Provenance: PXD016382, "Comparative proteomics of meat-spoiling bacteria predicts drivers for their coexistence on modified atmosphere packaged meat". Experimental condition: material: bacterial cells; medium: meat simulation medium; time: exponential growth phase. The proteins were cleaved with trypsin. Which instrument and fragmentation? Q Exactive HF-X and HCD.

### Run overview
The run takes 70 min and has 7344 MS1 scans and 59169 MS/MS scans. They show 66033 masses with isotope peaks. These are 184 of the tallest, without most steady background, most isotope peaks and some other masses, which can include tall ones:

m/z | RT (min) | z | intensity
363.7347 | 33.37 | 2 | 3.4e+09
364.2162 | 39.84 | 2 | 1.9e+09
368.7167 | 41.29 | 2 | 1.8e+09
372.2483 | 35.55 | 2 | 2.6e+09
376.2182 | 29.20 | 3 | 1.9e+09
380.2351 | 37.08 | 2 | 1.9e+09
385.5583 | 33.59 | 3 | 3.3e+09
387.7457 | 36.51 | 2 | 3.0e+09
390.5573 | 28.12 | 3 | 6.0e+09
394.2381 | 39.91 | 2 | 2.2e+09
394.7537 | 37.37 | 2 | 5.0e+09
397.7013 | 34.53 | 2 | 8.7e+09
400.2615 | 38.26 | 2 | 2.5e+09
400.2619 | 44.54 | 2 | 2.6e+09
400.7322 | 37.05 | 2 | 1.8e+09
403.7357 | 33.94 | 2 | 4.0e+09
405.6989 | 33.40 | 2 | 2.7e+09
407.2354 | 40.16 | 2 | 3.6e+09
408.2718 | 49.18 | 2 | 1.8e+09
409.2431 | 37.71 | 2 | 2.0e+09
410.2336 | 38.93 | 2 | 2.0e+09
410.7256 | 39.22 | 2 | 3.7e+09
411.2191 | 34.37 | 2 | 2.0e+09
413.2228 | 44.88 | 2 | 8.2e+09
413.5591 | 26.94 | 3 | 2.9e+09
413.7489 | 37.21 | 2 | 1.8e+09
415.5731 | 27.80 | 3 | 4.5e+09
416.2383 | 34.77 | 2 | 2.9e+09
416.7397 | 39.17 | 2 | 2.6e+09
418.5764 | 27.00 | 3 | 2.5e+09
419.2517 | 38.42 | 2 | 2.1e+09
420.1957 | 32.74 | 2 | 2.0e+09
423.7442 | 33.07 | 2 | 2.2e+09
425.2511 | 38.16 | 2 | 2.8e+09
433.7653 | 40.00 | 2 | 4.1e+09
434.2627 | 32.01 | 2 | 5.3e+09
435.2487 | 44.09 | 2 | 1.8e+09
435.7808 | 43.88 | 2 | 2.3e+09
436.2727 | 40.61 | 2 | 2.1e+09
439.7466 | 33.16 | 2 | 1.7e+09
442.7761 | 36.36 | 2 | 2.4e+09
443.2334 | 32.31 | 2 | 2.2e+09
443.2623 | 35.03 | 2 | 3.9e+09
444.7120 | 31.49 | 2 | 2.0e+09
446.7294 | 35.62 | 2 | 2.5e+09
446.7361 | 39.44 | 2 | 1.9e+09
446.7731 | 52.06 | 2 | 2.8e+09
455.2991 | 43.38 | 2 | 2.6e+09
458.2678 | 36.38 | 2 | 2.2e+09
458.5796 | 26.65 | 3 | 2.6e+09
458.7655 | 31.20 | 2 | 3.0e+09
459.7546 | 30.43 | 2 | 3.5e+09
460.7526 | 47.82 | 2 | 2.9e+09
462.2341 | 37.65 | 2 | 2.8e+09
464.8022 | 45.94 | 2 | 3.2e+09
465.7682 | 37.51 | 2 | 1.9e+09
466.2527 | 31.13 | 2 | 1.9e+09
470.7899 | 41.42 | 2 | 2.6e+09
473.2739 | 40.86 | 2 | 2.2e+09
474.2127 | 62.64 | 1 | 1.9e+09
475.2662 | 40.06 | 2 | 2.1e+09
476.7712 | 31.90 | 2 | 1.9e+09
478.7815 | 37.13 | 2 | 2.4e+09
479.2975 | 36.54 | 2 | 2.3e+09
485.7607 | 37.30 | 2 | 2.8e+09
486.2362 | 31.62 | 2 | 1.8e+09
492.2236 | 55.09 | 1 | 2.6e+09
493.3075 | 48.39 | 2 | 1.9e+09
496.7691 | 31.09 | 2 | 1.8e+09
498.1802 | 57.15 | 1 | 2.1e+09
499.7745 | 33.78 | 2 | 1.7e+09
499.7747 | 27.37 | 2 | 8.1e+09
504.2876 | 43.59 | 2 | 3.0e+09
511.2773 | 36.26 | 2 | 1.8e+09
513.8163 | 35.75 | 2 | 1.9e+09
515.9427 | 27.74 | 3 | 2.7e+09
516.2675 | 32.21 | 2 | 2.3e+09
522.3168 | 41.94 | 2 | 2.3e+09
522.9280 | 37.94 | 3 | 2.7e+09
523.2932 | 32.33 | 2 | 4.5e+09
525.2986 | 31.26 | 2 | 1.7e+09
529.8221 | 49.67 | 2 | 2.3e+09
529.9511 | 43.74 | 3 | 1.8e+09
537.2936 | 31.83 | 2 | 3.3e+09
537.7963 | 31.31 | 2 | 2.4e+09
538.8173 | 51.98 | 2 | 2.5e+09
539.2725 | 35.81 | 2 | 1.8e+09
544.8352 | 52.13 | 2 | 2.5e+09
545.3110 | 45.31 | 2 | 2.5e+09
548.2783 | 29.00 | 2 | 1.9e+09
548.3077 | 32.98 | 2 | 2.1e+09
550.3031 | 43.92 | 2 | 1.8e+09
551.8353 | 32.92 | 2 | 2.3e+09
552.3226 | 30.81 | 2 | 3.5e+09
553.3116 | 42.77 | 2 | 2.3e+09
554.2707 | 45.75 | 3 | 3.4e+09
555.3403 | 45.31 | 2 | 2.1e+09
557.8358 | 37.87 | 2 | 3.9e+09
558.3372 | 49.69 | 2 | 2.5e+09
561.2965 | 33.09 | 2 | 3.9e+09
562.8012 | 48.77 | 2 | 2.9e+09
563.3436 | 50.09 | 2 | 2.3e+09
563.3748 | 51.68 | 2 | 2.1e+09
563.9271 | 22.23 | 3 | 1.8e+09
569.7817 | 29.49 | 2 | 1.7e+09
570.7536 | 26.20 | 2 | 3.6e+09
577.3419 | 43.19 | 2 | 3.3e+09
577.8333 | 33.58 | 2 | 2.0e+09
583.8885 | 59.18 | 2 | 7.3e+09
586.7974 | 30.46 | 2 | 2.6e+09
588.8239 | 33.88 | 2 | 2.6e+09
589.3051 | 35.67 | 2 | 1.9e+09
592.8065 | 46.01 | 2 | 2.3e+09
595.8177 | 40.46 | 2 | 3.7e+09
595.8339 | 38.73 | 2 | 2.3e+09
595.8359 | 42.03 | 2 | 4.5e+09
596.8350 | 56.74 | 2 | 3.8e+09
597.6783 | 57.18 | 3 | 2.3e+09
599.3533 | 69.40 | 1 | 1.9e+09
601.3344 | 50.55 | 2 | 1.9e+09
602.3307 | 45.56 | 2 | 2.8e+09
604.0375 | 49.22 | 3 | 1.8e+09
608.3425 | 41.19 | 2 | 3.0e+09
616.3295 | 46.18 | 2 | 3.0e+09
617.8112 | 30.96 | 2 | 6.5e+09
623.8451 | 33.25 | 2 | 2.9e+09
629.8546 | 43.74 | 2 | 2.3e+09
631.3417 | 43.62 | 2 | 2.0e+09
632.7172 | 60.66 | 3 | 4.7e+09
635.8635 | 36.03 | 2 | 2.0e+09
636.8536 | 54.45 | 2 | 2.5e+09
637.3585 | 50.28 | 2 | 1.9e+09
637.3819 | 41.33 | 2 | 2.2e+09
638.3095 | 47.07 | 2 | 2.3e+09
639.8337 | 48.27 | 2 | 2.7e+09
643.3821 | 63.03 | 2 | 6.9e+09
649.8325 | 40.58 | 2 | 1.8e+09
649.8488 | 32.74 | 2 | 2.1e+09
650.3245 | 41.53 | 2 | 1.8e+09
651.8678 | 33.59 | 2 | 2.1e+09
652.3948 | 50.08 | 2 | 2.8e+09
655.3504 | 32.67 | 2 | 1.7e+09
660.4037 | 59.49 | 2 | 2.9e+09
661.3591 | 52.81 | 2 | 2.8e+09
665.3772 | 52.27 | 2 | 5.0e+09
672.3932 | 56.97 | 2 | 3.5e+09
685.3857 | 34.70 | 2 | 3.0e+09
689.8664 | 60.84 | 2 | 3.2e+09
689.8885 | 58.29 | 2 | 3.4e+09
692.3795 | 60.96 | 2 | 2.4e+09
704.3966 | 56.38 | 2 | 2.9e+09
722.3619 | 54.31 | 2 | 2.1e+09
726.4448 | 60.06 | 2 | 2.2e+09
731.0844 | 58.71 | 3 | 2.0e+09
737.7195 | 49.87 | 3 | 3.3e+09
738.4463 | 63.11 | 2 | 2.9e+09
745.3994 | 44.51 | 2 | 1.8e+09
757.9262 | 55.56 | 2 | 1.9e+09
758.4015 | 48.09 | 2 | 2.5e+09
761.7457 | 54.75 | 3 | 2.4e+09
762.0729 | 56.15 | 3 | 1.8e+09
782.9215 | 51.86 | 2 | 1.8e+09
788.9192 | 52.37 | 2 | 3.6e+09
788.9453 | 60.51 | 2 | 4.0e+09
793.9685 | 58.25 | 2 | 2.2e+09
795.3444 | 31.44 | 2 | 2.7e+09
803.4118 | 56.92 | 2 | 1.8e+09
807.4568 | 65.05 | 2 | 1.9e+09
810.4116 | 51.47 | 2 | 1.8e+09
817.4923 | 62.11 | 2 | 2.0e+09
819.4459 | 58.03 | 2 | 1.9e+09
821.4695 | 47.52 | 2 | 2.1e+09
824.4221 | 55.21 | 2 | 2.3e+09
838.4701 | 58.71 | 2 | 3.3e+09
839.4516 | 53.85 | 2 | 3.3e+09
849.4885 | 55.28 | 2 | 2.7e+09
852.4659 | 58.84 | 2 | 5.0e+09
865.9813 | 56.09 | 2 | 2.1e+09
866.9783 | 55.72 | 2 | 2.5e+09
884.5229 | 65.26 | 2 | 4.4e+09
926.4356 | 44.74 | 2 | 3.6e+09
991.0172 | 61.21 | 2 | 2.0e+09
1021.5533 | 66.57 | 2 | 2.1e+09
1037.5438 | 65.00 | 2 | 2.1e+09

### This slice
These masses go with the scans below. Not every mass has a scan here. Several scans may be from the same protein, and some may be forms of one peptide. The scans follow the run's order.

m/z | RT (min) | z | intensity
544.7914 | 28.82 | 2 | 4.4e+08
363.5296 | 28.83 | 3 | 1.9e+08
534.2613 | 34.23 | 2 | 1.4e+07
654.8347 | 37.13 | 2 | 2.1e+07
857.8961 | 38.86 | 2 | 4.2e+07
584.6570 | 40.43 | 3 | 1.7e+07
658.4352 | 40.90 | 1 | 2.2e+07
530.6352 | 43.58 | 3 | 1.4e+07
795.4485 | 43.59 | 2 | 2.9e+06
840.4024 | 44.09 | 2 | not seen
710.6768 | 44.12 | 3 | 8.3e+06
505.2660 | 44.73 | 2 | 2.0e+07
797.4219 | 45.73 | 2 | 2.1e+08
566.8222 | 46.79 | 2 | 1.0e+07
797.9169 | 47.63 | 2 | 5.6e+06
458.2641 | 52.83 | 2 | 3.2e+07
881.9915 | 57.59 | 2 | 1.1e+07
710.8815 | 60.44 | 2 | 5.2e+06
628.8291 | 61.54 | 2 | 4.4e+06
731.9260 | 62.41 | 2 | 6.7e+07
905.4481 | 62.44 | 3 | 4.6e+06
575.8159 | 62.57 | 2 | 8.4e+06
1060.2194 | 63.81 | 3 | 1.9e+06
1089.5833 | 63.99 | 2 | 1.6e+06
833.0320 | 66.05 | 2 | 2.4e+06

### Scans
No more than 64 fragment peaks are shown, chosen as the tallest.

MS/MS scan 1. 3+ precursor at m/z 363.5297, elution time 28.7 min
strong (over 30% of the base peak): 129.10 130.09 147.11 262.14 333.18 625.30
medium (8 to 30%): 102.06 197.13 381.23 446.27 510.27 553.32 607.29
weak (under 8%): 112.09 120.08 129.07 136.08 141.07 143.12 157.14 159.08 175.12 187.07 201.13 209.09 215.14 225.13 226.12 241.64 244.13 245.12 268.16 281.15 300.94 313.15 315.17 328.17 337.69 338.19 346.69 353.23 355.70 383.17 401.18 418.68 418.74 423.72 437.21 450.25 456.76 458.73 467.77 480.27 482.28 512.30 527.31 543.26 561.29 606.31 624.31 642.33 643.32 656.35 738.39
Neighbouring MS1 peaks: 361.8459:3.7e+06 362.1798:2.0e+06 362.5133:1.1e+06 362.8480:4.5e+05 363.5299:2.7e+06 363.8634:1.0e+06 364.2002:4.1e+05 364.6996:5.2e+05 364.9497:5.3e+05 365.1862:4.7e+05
Annotation: 625.30: b5-H2O, 333.18: y3, 147.11: y1, 262.14: y2, 129.10: y1-H2O, 130.09: y1-NH3, 381.23: b3-H2O, 510.27: b4-H2O, 102.06: a1, 446.27: y4, 643.32: b5, 480.27: y8^2, 215.14: a2, 423.72: y7^2, 738.39: b6-H2O, 225.13: b2-H2O, 245.12: y2-NH3, 244.13: y2-H2O, 187.07: AD internal, 401.18: RED internal, 315.17: y3-H2O, 159.08: AD-CO internal, 383.17: RED-H2O internal, 313.15: b5-H2O^2, 112.09: Imm-R-NH3, 561.29: y5
Peptide candidates:
  ELREDIADK, 0.99
From: YtxH domain-containing protein (CNY62_03310, A0A1D2LPN1)

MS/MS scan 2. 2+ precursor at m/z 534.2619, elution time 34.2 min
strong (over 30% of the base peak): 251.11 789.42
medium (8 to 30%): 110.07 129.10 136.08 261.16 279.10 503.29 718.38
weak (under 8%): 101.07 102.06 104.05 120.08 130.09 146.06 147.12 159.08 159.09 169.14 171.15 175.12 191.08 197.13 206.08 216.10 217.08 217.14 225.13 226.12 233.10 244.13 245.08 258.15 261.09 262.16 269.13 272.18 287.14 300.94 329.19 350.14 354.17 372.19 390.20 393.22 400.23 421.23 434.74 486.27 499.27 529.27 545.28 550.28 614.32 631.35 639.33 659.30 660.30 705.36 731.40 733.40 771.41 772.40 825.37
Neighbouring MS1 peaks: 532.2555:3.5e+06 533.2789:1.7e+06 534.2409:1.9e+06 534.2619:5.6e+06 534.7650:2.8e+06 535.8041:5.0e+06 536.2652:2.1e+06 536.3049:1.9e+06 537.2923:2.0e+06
Annotation: 251.11: a2, 789.42: y7, 279.10: b2, 718.38: y6, 136.08: Imm-Y, 129.10: y1-H2O, 261.16: y2, 503.29: y4, 390.20: y3, 147.12: y1, 350.14: b3, 372.19: y3-H2O, 771.41: y7-H2O, 216.10: SQ internal, 631.35: y5, 287.14: ASQ internal, 614.32: y5-NH3, 244.13: y2-NH3, 660.30: b6-H2O, 772.40: y7-NH3, 130.09: y1-NH3, 101.07: Imm-Q, 400.23: ASQL internal, 102.06: Imm-E, 261.09: b2-H2O, 329.19: SQL internal, 159.08: AS internal, 269.13: ASQ-H2O internal
Peptide candidates:
  DYASQLENK, 0.99
From: Uncharacterized protein (BTBSAS_90058, A0A1D2LPM0)

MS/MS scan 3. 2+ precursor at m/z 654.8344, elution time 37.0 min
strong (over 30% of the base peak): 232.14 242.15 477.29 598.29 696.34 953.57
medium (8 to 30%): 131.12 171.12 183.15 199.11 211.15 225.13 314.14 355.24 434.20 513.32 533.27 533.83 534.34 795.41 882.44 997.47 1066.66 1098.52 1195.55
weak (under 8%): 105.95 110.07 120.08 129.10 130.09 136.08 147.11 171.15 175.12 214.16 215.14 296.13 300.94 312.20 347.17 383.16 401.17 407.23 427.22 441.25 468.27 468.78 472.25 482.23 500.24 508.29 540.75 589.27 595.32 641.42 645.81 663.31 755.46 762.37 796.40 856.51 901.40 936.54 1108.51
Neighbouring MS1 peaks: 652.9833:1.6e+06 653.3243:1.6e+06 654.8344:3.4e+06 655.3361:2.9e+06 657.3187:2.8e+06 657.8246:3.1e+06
Annotation: 598.29: y11^2, 232.14: y2, 696.34: y6, 1098.52: y10, 997.47: y9, 434.20: y4, 314.14: PTD internal, 183.15: a2, 882.44: y8, 533.27: y5, 211.15: b2, 795.41: y7, 401.17: PTDS internal, 175.12: y1, 500.24: PTDSV internal, 347.17: y3, 296.13: PTD-H2O internal, 427.22: b4, 663.31: PTDSVY internal, 312.20: b3, 136.08: Imm-Y, 595.32: b6-H2O
Peptide candidates:
  IPTDSVYVSN[Deamidated]GR, 0.99
From: 5-deoxy-glucuronate isomerase (iolB, A0A2X0RZX5)

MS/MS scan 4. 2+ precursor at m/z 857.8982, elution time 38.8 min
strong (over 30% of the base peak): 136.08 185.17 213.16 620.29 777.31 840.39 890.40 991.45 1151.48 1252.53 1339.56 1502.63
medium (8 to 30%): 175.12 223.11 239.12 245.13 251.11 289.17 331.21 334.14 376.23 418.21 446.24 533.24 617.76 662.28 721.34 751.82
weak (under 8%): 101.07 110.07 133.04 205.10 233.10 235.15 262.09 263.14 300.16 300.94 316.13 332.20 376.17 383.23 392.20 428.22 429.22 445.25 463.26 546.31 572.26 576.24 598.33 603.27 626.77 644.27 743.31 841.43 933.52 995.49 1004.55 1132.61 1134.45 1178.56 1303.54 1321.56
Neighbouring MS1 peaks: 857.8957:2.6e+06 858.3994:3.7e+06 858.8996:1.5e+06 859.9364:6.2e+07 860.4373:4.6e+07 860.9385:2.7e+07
Annotation: 213.16: b2, 185.17: a2, 136.08: Imm-Y, 777.31: y6, 1339.56: y11, 991.45: y8, 1151.48: y9, 890.40: y7, 1502.63: y12, 1252.53: y10, 662.28: y5, 376.23: b3, 418.21: y3, 533.24: y4, 251.11: YS internal, 289.17: y2, 175.12: y1, 617.76: y10-H2O^2, 751.82: y12^2, 223.11: YS-CO internal, 262.09: TC[Carbamidomethyl] internal, 463.26: b4, 1134.45: y9-NH3, 445.25: b4-H2O, 626.77: y10^2, 233.10: YS-H2O internal, 133.04: Imm-C(cam), 644.27: y5-H2O, 576.24: y9^2, 235.15: VY-CO internal, 263.14: VY internal
Peptide candidates:
  LVYSTC[Carbamidomethyl]TIDEDENR, 0.99
From: 16S rRNA (cytosine(967)-C(5))-methyltransferase (CNY62_11780, A0A1D2LEB1)

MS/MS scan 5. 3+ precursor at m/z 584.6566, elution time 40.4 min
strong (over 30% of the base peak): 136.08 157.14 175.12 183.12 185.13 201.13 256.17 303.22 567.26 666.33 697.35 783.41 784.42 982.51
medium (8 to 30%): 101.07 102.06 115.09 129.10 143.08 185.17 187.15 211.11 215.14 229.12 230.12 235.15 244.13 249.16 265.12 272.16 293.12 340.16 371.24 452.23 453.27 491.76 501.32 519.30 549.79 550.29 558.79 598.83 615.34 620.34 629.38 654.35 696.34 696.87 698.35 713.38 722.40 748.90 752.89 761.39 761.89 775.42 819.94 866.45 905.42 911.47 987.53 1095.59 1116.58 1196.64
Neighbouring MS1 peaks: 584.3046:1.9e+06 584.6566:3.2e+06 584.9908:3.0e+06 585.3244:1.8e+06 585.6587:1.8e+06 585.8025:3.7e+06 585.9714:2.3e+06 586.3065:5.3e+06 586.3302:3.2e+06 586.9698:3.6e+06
Annotation: 185.13: b2, 157.14: a2, 136.08: Imm-Y, 982.51: y8, 303.22: y2, 784.42: y14^2, 175.12: y1, 783.41: y6, 256.17: b3, 1196.64: y10, 911.47: y7, 230.12: TQ internal, 1095.59: y9, 620.34: y5, 713.38: y12^2, 265.12: YT internal, 819.94: y15^2, 748.90: y13^2, 143.08: AA internal, 654.35: y11-NH3^2, 598.83: y10^2, 101.07: Imm-Q, 244.13: DK internal, 775.42: y14-H2O^2, 115.09: AA-CO internal, 519.30: y4, 215.14: TI internal, 187.15: TI-CO internal, 491.76: y8^2
Peptide candidates:
  LAAATQTIAQYTTDKR, 0.99
From: Uncharacterized protein (BTBSAS_90058, A0A1D2LPM0)
Likely co-fragmented peptide: EVEYIEDDKQNVIR [z=3] - 229.12: b2, 501.32: y4, 629.38: y5, 987.53: y8, 1116.58: y9

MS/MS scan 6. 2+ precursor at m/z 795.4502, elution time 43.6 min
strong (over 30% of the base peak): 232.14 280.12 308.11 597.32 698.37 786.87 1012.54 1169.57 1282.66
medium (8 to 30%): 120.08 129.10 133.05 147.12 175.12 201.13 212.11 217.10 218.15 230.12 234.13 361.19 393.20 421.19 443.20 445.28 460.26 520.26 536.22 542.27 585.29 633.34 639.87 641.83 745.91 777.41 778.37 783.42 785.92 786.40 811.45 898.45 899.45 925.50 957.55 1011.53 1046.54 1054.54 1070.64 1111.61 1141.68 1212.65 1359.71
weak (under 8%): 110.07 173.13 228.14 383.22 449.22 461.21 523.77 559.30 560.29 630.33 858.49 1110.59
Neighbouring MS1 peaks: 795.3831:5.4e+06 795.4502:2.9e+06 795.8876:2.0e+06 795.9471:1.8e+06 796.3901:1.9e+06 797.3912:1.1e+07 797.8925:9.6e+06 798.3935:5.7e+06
Annotation: 129.10: y1-H2O, 745.91: y14^2, 218.15: y2, 147.12: y1, 639.87: y12^2, 1070.64: y10, 633.34: b6, 957.55: y9, 520.26: b5, 1046.54: b10, 1141.68: y11, 201.13: y2-NH3, 445.28: y4, 110.07: Imm-H, 858.49: y8, 523.77: b10^2, 449.22: b4, 630.33: b12^2
Peptide candidates:
  VPDHAIVNEAVNIAK, 0.90
From: 16S rRNA (cytosine(967)-C(5))-methyltransferase (CNY62_11780, A0A1D2LEB1)
Likely co-fragmented peptide: C[Carbamidomethyl]FIDENITHVEGR [z=2] - 175.12: y1, 232.14: y2, 308.11: b2, 361.19: y3, 421.19: b3, 536.22: b4, 597.32: y5, 698.37: y6, 811.45: y7, 925.50: y8, 1054.54: y9, 1169.57: y10, 1282.66: y11

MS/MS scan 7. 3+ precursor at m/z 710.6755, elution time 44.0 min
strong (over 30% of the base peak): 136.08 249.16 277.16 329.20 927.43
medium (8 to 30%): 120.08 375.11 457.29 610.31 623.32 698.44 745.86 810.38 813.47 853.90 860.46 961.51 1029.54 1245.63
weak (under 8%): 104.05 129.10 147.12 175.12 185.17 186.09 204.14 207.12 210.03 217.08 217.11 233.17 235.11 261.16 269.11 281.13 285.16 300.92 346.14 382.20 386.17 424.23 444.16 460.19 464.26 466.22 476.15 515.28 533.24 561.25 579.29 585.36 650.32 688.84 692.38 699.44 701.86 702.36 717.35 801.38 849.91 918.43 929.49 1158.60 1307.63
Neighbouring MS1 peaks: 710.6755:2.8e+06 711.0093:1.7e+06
Annotation: 249.16: a2, 136.08: Imm-Y, 329.20: y3, 277.16: b2, 927.43: y17^2, 745.86: y14^2, 120.08: Imm-F, 853.90: y16^2, 457.29: y4, 1245.63: y11, 810.38: y15^2, 1029.54: y9, 623.32: y11^2, 698.44: y6, 813.47: y7, 235.11: FS internal, 175.12: y1, 585.36: y5, 717.35: y13^2, 801.38: y15-H2O^2, 207.12: FS-CO internal, 918.43: y17-H2O^2, 424.23: b3, 688.84: y12^2, 104.05: Imm-M, 261.16: IF internal, 233.17: IF-CO internal, 217.08: SE internal
Peptide candidates:
  YIFSEGGMSETDDLQKPGR, 0.99
From: Cytosine-specific methyltransferase (sau3AIM, A0A2X0R2F6)

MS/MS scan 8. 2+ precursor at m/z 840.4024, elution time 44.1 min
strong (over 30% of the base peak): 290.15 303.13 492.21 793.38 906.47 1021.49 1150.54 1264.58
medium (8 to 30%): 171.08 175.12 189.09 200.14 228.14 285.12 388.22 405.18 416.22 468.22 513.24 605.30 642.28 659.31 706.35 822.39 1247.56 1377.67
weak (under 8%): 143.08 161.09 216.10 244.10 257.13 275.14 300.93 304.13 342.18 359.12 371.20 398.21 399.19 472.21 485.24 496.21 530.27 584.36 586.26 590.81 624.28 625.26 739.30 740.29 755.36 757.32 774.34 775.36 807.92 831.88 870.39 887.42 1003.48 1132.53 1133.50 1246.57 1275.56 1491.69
Annotation: 793.38: y7, 1264.58: y11, 492.21: y4, 1021.49: y9, 303.13: b3, 1150.54: y10, 290.15: y2, 906.47: y8, 706.35: y6, 175.12: y1, 285.12: b3-H2O, 416.22: b4, 200.14: NL-CO internal, 605.30: y5, 388.22: a4, 1377.67: y12, 228.14: NL internal, 189.09: b2, 171.08: b2-H2O, 642.28: b6-NH3, 513.24: b5-NH3, 1247.56: y11-NH3, 405.18: y3, 659.31: b6, 275.14: a3, 1132.53: y10-H2O, 757.32: b7-NH3, 161.09: a2, 216.10: TN internal, 244.10: NE internal, 530.27: b5, 774.34: b7, 342.18: NLN internal, 831.88: precursor-NH3^2, 398.21: b4-H2O, 624.28: y11-NH3^2, 870.39: b8-NH3, 472.21: LNED internal, 887.42: b8, 359.12: NED internal, 1246.57: y11-H2O, 399.19: b4-NH3, 1133.50: y10-NH3, 1003.48: y9-H2O
Peptide candidates:
  STNLNEDISTISDDR, 0.99
From: Cytosine-specific methyltransferase (sau3AIM, A0A2X0R2F6)

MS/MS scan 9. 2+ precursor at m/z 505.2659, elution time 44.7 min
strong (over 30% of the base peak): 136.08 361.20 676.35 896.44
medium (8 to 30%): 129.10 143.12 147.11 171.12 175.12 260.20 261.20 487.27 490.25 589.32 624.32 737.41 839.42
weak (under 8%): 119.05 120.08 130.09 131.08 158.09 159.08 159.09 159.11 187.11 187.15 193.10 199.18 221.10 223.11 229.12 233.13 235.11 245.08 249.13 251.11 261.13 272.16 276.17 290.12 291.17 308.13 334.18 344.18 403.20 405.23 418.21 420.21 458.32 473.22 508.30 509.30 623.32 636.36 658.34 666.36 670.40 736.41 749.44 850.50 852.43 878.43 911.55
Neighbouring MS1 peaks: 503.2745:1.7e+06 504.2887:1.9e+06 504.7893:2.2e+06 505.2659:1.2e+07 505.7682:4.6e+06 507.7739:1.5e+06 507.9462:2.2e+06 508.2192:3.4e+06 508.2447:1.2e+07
Annotation: 136.08: Imm-Y, 676.35: y5, 896.44: y7, 361.20: y2, 839.42: y6, 589.32: y4, 490.25: y3, 171.12: b2, 175.12: y1, 143.12: a2, 223.11: YS-CO internal, 251.11: YS internal, 159.09: Imm-W, 344.18: y2-NH3, 193.10: GY-CO internal, 878.43: y7-H2O, 334.18: b3, 308.13: GYS internal, 158.09: y1-NH3, 658.34: y5-H2O, 403.20: b4-H2O, 420.21: y6^2, 187.11: SV internal, 290.12: GYS-H2O internal, 229.12: VE internal, 221.10: GY internal, 159.11: SV-CO internal, 473.22: y3-NH3
Peptide candidates:
  LGYSVEWR, 0.99
From: Cytosine-specific methyltransferase (sau3AIM, A0A2X0R2F6)
Likely co-fragmented peptide: SAIIDVYAR [z=2] - 159.08: b2, 272.16: b3, 508.30: y4, 623.32: y5, 736.41: y6

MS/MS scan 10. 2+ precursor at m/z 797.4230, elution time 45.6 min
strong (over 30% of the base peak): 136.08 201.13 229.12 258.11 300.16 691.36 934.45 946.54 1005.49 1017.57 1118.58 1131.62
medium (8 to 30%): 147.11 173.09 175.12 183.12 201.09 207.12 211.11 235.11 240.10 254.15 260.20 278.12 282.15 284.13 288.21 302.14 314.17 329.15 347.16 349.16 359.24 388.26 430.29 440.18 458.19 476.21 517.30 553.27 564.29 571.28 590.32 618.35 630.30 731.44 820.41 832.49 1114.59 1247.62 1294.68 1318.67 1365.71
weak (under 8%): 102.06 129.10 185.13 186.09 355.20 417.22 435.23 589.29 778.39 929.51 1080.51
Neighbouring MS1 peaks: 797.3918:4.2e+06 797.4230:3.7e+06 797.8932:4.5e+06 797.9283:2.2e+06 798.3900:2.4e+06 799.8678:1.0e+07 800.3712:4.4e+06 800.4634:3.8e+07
Annotation: 136.08: Imm-Y, 201.13: a2, 1131.62: y10, 229.12: b2, 300.16: b3, 946.54: y8, 1017.57: y9, 618.35: y5, 1294.68: y11, 282.15: b3-H2O, 1365.71: y12, 832.49: y7, 349.16: AYN internal, 731.44: y6, 517.30: y4, 147.11: y1, 211.11: b2-H2O, 1114.59: y10-NH3, 388.26: y3, 630.30: b6-H2O, 260.20: y2, 129.10: y1-H2O, 929.51: y8-NH3, 102.06: a1
Peptide candidates:
  EVAYNANTLTEQLK, 0.99
From: YtxH domain-containing protein (CNY62_03310, A0A1D2LPN1)
Likely co-fragmented peptide: SSTAELANETC[Carbamidomethyl]AAIR [z=2] - 175.12: y1, 288.21: y2, 347.16: b4, 359.24: y3, 430.29: y4, 476.21: b5, 589.29: b6, 590.32: y5, 691.36: y6, 820.41: y7, 934.45: y8, 1005.49: y9, 1118.58: y10, 1247.62: y11, 1318.67: y12

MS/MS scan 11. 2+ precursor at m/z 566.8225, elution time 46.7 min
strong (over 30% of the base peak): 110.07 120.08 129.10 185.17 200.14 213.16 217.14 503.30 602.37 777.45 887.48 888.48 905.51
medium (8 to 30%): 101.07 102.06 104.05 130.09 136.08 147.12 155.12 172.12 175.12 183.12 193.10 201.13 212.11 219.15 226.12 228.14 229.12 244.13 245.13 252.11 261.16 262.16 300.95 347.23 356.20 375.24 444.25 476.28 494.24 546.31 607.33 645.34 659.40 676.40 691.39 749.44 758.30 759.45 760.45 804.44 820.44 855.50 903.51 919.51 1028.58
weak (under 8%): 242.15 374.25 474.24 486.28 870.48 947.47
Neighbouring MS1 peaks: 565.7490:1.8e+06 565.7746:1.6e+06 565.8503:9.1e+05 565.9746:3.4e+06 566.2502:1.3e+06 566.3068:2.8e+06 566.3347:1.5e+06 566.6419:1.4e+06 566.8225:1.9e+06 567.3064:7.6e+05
Annotation: 200.14: a2, 777.45: y7, 905.51: y8, 888.48: y8-NH3, 129.10: y1-H2O, 228.14: b2, 147.12: y1, 676.40: y6, 101.07: Imm-Q, 444.25: y8-H2O^2, 130.09: y1-NH3, 347.23: y3, 356.20: b3, 102.06: Imm-E, 476.28: y4
Peptide candidates:
  NLQTSLESLK, 0.99
From: Uncharacterized protein (BTBSAS_90058, A0A1D2LPM0)
Likely co-fragmented peptide: LNHELPNEFVQLSR [z=3] - 175.12: y1, 262.16: y2, 375.24: y3, 494.24: b4, 503.30: y4, 602.37: y5, 607.33: b5, 749.44: y6, 947.47: b8

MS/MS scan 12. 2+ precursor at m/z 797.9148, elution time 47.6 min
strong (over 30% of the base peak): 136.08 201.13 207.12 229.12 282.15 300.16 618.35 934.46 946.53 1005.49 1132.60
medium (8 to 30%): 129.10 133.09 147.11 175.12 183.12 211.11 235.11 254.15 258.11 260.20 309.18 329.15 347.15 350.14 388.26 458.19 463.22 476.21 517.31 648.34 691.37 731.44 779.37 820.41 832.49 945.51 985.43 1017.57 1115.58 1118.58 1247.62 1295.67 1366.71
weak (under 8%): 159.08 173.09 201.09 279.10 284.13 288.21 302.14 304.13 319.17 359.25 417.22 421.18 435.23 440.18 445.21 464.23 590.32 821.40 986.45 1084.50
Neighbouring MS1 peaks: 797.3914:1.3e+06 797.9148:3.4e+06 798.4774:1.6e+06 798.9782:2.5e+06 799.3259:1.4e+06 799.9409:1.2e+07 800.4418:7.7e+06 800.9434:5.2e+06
Compared with scan 10, the neutral mass is about 0.98 Da heavier. The peaks in common include scan 10's y2, y3, y4, y5, y6, y7, y8 and y9. Shifted by that mass: scan 10's y10 to 1132.60, y11 to 1295.67, y12 to 1366.71.
Annotation: 1132.60: y10, 136.08: Imm-Y, 201.13: a2, 229.12: b2, 300.16: b3, 946.53: y8, 207.12: AY-CO internal, 618.35: y5, 282.15: b3-H2O, 1295.67: y11, 1366.71: y12, 258.11: EQ internal, 648.34: y11^2, 832.49: y7, 1017.57: y9, 731.44: y6, 147.11: y1, 517.31: y4, 211.11: b2-H2O, 235.11: AY internal, 129.10: y1-H2O, 350.14: AYN[Deamidated] internal, 463.22: b4, 260.20: y2, 388.26: y3, 1115.58: y10-NH3, 435.23: a4, 445.21: b4-H2O, 279.10: YN[Deamidated] internal
Peptide candidates:
  EVAYN[Deamidated]ANTLTEQLK, 0.99
From: YtxH domain-containing protein (CNY62_03310, A0A1D2LPN1)

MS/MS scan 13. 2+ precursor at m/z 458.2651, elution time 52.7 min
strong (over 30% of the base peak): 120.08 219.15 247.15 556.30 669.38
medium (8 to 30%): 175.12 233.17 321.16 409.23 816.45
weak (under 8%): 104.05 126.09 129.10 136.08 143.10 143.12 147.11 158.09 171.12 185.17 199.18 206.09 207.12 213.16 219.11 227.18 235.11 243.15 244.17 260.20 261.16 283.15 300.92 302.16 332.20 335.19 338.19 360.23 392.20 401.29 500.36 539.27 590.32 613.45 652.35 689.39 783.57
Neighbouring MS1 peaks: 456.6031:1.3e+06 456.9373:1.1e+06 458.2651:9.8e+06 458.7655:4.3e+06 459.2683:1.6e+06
Annotation: 669.38: y5, 219.15: a2, 556.30: y4, 120.08: Imm-F, 247.15: b2, 816.45: y6, 409.23: y3, 233.17: FI-CO internal, 175.12: y1, 321.16: y2-NH3, 261.16: FI internal, 392.20: y3-NH3, 338.19: y2, 136.08: Imm-Y, 539.27: y4-NH3, 332.20: IFA internal, 158.09: y1-NH3, 360.23: b3, 652.35: y5-NH3, 219.11: FA internal, 235.11: AY internal, 207.12: AY-CO internal, 335.19: y5^2
Peptide candidates:
  VFIFAYR, 0.99
From: Cytosine-specific methyltransferase (sau3AIM, A0A2X0R2F6)

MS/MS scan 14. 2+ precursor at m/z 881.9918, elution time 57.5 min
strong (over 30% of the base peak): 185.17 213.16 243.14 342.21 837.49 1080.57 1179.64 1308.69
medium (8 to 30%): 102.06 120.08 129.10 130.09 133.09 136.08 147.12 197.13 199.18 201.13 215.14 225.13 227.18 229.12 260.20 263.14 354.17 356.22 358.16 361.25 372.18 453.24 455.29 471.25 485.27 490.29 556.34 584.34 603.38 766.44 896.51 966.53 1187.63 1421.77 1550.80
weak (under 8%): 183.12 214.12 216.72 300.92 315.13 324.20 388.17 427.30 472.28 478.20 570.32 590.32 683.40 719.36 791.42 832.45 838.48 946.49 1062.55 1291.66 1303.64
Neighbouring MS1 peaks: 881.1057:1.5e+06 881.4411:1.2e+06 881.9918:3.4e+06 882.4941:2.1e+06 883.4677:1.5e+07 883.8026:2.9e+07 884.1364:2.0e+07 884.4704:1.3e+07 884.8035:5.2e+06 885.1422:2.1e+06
Annotation: 213.16: b2, 342.21: b3, 185.17: a2, 1080.57: y9, 1179.64: y10, 243.14: LE internal, 1308.69: y11, 837.49: y7, 490.29: y4, 1421.77: y12, 766.44: y6, 215.14: TL internal, 603.38: y5, 584.34: b5, 372.18: ELE internal, 471.25: ELEV internal, 147.12: y1, 966.53: y8, 455.29: b4, 136.08: Imm-Y, 1550.80: y13, 361.25: y3, 485.27: LELE internal, 229.12: EV internal, 260.20: y2, 356.22: LEL internal, 354.17: ELE-H2O internal, 197.13: TL-H2O internal, 129.10: y1-H2O, 225.13: LE-H2O internal, 201.13: EV-CO internal, 102.06: Imm-E, 130.09: y1-NH3, 556.34: a5, 214.12: VN internal, 315.13: NEA internal, 427.30: a4, 1291.66: y11-NH3, 683.40: b6, 1062.55: y9-H2O, 832.45: y14^2, 324.20: b3-H2O, 478.20: NEAY internal
Peptide candidates:
  VLELEVNEAYIETLK, 0.99
From: 5-deoxy-glucuronate isomerase (iolB, A0A2X0RZX5)

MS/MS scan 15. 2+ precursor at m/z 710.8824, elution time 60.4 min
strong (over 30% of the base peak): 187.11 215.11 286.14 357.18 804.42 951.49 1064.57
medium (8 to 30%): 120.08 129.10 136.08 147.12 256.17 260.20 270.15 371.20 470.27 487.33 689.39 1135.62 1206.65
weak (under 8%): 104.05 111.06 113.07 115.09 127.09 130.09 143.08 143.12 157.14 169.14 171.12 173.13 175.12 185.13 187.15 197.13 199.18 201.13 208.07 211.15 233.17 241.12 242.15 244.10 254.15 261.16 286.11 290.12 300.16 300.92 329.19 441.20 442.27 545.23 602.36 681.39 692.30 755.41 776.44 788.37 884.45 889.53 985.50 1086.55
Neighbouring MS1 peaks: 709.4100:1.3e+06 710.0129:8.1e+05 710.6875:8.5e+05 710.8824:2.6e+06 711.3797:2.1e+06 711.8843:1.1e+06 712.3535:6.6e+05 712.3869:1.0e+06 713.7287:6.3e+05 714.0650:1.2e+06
Annotation: 286.14: b3, 951.49: y8, 215.11: b2, 357.18: b4, 187.11: a2, 804.42: y7, 1064.57: y9, 1135.62: y10, 689.39: y6, 120.08: Imm-F, 1206.65: y11, 147.12: y1, 260.20: y2, 487.33: y4, 256.17: AAL internal, 470.27: b5, 129.10: y1-H2O, 157.14: AL-CO internal, 233.17: LF-CO internal, 130.09: y1-NH3, 329.19: a4, 442.27: a5, 171.12: VA internal, 261.16: LF internal, 143.08: AA internal, 143.12: VA-CO internal, 185.13: AL internal, 602.36: y5, 242.15: VAA internal, 115.09: AA-CO internal
Peptide candidates:
  DVAALFDSDNLLK, 0.99
From: Uncharacterized protein (CNY62_05365, A0A1D2LNG6)

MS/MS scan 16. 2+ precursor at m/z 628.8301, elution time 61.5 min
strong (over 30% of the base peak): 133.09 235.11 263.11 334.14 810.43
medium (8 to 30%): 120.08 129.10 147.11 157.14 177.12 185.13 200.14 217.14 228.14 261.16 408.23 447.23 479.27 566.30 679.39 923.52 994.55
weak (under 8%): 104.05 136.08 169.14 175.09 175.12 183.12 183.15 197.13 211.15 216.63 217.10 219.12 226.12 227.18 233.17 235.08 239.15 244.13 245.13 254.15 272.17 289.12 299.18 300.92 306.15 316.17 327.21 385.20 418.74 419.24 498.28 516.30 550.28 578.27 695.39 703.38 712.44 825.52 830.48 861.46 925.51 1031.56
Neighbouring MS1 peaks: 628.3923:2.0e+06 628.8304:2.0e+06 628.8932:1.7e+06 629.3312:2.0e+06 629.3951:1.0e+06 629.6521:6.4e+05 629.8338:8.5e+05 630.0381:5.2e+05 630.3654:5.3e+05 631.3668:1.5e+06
Annotation: 263.11: b2, 235.11: a2, 334.14: b3, 810.43: y7, 566.30: y5, 679.39: y6, 120.08: Imm-F, 923.52: y8, 261.16: y2, 994.55: y9, 157.14: AI-CO internal, 408.23: y3, 129.10: y1-H2O, 479.27: y4, 447.23: b4, 147.11: y1, 217.14: IM-CO internal, 185.13: AI internal, 245.13: IM internal, 244.13: y2-NH3, 419.24: a4, 550.28: a5, 219.12: FA internal, 306.15: a3, 104.05: Imm-M, 578.27: b5, 316.17: AIM internal
Peptide candidates:
  DFAIMLSAFNK, 0.99
From: Cytosine-specific methyltransferase (sau3AIM, A0A2X0R2F6)

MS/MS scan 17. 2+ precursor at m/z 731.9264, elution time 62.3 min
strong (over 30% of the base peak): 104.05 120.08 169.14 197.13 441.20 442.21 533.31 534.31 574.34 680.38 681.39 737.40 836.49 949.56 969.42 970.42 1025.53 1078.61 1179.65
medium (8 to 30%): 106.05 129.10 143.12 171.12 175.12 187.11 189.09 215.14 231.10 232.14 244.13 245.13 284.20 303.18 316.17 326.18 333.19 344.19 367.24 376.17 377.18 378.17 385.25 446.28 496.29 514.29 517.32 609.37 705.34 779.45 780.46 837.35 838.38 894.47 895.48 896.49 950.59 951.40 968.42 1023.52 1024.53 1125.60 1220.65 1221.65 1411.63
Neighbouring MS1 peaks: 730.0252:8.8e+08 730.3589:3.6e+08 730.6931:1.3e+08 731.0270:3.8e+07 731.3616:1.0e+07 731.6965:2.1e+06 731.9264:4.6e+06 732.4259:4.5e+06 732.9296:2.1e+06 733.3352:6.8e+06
Annotation: 737.40: y6, 574.34: y5, 949.56: y8, 1179.65: y10, 1078.61: y9, 326.18: LTE-H2O internal, 175.12: y1, 171.12: b2, 284.20: b3, 496.29: b5-H2O, 143.12: a2, 344.19: LTE internal, 514.29: b5, 367.24: b4-H2O, 517.32: y4, 385.25: b4, 303.18: y2, 609.37: b6-H2O
Peptide candidates:
  GLLTELVYGTIQR, 0.99
From: 16S rRNA (cytosine(967)-C(5))-methyltransferase (CNY62_11780, A0A1D2LEB1)

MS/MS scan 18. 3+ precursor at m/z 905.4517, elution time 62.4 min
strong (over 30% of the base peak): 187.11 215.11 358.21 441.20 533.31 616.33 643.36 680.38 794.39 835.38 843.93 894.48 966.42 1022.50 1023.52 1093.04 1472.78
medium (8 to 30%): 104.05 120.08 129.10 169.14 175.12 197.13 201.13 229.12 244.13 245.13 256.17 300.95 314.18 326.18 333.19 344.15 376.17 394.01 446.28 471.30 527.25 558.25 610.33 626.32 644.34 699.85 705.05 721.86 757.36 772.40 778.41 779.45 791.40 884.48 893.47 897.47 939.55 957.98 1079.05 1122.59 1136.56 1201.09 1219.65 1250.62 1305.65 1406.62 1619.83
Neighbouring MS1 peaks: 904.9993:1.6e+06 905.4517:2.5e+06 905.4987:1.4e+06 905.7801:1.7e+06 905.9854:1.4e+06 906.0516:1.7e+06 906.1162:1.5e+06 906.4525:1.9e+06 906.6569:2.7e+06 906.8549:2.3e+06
Annotation: 187.11: a2, 215.11: b2, 794.39: y13^2, 1022.50: y17^2, 843.93: y14^2, 643.36: y5, 1201.09: y20^2, 344.15: VED internal, 314.18: b3, 1136.56: y19^2, 957.98: y16^2, 893.47: y15^2, 256.17: VVG internal, 558.25: b5, 1250.62: y21^2, 699.85: y11-H2O^2, 757.36: y12-NH3^2, 175.12: y1, 772.40: y6, 1079.05: y18^2
Peptide candidates:
  DVVEDIEEVVGNW[Oxidation]NQSIEPDKQR, 0.65
From: YtxH domain-containing protein (CNY62_03310, A0A1D2LPN1), if the peptide is right

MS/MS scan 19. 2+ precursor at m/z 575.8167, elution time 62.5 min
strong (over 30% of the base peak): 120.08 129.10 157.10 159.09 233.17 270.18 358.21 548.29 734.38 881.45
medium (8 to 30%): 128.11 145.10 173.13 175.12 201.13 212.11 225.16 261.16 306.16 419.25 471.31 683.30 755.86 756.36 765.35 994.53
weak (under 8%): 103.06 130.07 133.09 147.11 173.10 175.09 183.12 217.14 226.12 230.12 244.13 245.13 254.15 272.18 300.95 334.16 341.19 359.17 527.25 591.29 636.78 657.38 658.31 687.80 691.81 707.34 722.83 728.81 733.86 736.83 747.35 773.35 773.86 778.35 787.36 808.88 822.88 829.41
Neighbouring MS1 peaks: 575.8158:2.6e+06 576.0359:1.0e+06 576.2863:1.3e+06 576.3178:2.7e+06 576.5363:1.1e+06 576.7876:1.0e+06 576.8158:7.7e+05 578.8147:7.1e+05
Annotation: 734.38: y5, 120.08: Imm-F, 881.45: y6, 129.10: a2, 270.18: b3, 548.29: y4, 159.09: Imm-W, 157.10: b2, 233.17: LF-CO internal, 994.53: y7, 261.16: LF internal, 419.25: y3, 175.12: y1, 306.16: y2, 334.16: FW internal
Peptide candidates:
  GVLFWEIMR, 0.99
From: Cytosine-specific methyltransferase (sau3AIM, A0A2X0R2F6)

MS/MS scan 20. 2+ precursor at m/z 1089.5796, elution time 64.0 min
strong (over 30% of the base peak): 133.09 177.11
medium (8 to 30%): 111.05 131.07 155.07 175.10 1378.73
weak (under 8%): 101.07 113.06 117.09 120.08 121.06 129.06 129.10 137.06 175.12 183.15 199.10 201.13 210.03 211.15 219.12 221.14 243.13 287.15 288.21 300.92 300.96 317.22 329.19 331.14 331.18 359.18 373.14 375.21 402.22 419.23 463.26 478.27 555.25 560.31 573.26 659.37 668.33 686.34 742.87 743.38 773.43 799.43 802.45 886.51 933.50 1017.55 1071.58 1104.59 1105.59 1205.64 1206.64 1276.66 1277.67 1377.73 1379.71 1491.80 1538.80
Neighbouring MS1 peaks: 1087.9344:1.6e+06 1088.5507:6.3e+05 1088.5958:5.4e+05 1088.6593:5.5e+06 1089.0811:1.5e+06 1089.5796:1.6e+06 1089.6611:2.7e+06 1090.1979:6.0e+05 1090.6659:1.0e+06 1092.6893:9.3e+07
Annotation: 1378.73: y13 13C, 1206.64: y11 13C, 1377.73: y13, 686.34: b6, 560.31: y5, 773.43: y7, 1105.59: y10 13C, 573.26: b5, 1205.64: y11, 802.45: y15^2, 668.33: b6-H2O, 329.19: b3, 101.07: Imm-Q, 886.51: y8, 1104.59: y10, 1017.55: y9, 201.13: b2, 555.25: b5-H2O, 129.10: y1-H2O, 799.43: b7, 317.22: y3
Peptide candidates:
  SLQEDLITATSMLNVNEGLK selected as M+2, 0.99
From: Uncharacterized protein (CNY62_05365, A0A1D2LNG6)

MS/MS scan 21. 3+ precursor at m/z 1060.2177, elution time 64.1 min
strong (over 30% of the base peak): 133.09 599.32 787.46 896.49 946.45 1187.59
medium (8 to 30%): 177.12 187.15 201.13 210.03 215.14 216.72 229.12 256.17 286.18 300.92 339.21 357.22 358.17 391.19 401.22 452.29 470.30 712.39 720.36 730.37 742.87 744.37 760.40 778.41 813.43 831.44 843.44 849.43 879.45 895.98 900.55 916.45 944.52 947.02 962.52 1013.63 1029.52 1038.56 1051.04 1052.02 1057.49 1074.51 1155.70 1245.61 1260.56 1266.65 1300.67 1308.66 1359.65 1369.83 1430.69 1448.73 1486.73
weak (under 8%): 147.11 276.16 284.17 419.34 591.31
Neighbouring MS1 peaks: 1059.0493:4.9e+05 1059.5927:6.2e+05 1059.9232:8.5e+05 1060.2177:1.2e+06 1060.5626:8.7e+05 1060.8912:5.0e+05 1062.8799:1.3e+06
Annotation: 946.45: y8, 1187.59: y10, 1057.49: y9-NH3, 286.18: TIA internal, 1074.51: y9, 831.44: b8-H2O, 1486.73: y13, 452.29: ILQP internal, 962.52: b9, 849.43: b8, 760.40: b7-H2O, 391.19: y3, 339.21: LQP internal, 720.36: y6, 944.52: b9-H2O, 1300.67: y11, 778.41: b7, 591.31: y5, 147.11: y1, 276.16: y2
Peptide candidates:
  FTSIDTIAISETPTTLGEILQPEETVDEK selected as M+1, 0.90
From: Cytosine-specific methyltransferase (sau3AIM, A0A2X0R2F6)

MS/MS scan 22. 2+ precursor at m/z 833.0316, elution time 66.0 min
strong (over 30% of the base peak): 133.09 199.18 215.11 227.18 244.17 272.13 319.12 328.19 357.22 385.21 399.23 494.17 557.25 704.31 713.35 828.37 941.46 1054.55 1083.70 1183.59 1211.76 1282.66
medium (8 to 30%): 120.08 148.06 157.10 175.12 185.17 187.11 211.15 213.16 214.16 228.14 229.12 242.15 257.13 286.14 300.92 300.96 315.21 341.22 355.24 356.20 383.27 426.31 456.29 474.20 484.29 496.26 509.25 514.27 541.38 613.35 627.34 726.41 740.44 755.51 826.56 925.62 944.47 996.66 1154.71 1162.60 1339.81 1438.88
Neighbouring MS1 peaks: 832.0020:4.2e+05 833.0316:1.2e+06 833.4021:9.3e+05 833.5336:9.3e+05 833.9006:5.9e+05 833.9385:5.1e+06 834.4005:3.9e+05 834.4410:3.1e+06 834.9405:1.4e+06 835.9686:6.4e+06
Annotation: 227.18: b2, 199.18: a2, 1211.76: y13, 1083.70: y11, 244.17: y2, 826.56: y8, 1339.81: y15, 242.15: AVA internal, 925.62: y9, 996.66: y10, 315.21: y3, 341.22: IVGA internal, 228.14: VGA internal, 1438.88: y16, 257.13: GAGA internal, 383.27: b4, 740.44: b9, 755.51: y7, 541.38: y5
Peptide candidates:
  LIVGAGASAVATLLLAPK, 0.99
From: YtxH domain-containing protein (CNY62_03310, A0A1D2LPN1)

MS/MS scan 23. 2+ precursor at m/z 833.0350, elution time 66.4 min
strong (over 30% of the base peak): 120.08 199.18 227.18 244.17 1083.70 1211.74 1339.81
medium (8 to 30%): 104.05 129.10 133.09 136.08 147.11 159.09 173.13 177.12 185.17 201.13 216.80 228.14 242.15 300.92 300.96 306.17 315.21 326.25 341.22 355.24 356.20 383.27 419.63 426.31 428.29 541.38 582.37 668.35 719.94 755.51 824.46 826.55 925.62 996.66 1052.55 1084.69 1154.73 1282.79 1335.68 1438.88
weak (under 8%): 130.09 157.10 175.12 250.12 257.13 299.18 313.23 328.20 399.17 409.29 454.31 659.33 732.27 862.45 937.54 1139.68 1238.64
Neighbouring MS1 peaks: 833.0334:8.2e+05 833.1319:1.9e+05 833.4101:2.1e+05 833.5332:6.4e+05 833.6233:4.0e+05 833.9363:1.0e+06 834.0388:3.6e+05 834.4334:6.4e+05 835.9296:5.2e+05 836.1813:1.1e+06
Same precursor as scan 22 and at about the same time. Shared peaks include that scan's y7, y8, y9, y10, y11, y13, y15 and y16.
Annotation: 227.18: b2, 199.18: a2, 1211.74: y13, 1083.70: y11, 1339.81: y15, 244.17: y2, 925.62: y9, 826.55: y8, 341.22: IVGA internal, 315.21: y3, 1154.73: y12, 1438.88: y16, 996.66: y10, 1282.79: y14, 383.27: b4, 129.10: y1-H2O, 426.31: a5, 228.14: VGA internal, 147.11: y1, 719.94: y16^2, 755.51: y7, 541.38: y5, 242.15: AVA internal, 582.37: b7, 428.29: y4, 326.25: b3, 454.31: b5, 257.13: GAGA internal, 130.09: y1-NH3, 157.10: VG internal
Peptide candidates:
  LIVGAGASAVATLLLAPK, 0.99
From: YtxH domain-containing protein (CNY62_03310, A0A1D2LPN1)

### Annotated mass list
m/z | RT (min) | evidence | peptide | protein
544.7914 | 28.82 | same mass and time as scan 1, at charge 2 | ELREDIADK | YtxH domain-containing protein (A0A1D2LPN1)
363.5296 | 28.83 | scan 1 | ELREDIADK | YtxH domain-containing protein (A0A1D2LPN1)
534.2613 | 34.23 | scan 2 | DYASQLENK | Uncharacterized protein (A0A1D2LPM0)
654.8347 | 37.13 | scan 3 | IPTDSVYVSN[Deamidated]GR | iolB
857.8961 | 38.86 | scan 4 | LVYSTC[Carbamidomethyl]TIDEDENR | 16S rRNA (cytosine(967)-C(5))-methyltransferase (A0A1D2LEB1)
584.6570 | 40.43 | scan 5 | LAAATQTIAQYTTDKR | Uncharacterized protein (A0A1D2LPM0)
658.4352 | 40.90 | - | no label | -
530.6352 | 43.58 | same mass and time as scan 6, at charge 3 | VPDHAIVNEAVNIAK | 16S rRNA (cytosine(967)-C(5))-methyltransferase (A0A1D2LEB1)
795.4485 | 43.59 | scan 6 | VPDHAIVNEAVNIAK | 16S rRNA (cytosine(967)-C(5))-methyltransferase (A0A1D2LEB1)
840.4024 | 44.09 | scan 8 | STNLNEDISTISDDR | sau3AIM
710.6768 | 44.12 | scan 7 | YIFSEGGMSETDDLQKPGR | sau3AIM
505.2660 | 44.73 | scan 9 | LGYSVEWR | sau3AIM
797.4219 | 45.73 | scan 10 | EVAYNANTLTEQLK | YtxH domain-containing protein (A0A1D2LPN1)
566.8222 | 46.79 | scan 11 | NLQTSLESLK | Uncharacterized protein (A0A1D2LPM0)
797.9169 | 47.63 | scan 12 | EVAYN[Deamidated]ANTLTEQLK | YtxH domain-containing protein (A0A1D2LPN1)
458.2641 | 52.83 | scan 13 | VFIFAYR | sau3AIM
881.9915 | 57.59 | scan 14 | VLELEVNEAYIETLK | iolB
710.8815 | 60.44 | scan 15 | DVAALFDSDNLLK | Uncharacterized protein (A0A1D2LNG6)
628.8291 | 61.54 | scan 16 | DFAIMLSAFNK | sau3AIM
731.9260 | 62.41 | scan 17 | GLLTELVYGTIQR | 16S rRNA (cytosine(967)-C(5))-methyltransferase (A0A1D2LEB1)
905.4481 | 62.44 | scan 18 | DVVEDIEEVVGNW[Oxidation]NQSIEPDKQR (uncertain) | YtxH domain-containing protein (A0A1D2LPN1), if the peptide is right
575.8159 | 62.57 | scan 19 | GVLFWEIMR | sau3AIM
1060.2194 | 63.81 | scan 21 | FTSIDTIAISETPTTLGEILQPEETVDEK selected as M+1 | sau3AIM
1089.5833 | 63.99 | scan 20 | SLQEDLITATSMLNVNEGLK selected as M+2 | Uncharacterized protein (A0A1D2LNG6)
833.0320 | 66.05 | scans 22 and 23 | LIVGAGASAVATLLLAPK | YtxH domain-containing protein (A0A1D2LPN1)

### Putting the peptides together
- Scans 1, 10, 12, 22 and 23: 3 peptides of YtxH domain-containing protein (CNY62_03310, A0A1D2LPN1). These scans cover residues 10-27, 31-39 and 49-62 of its 117 residues. Scan 18 may belong here too.
- Scans 2, 5 and 11: 3 peptides of Uncharacterized protein (BTBSAS_90058, A0A1D2LPM0). These scans cover residues 163-188 and 210-218 of its 220 residues.
- Scans 3 and 14: 2 peptides of 5-deoxy-glucuronate isomerase (iolB, A0A2X0RZX5). These scans cover residues 33-47 and 82-93 of its 268 residues.
- Scans 4, 6 and 17: 3 peptides of 16S rRNA (cytosine(967)-C(5))-methyltransferase (CNY62_11780, A0A1D2LEB1). These scans cover residues 44-56, 95-109 and 379-392 of its 445 residues.
- Scans 7, 8, 9, 13, 16, 19 and 21: 7 peptides of Cytosine-specific methyltransferase (sau3AIM, A0A2X0R2F6). These scans cover residues 58-72, 107-115, 144-162, 178-184, 254-282 and 312-330 of its 404 residues.
- Scans 15 and 20: 2 peptides of Uncharacterized protein (CNY62_05365, A0A1D2LNG6). These scans cover residues 72-84 and 110-129 of its 456 residues.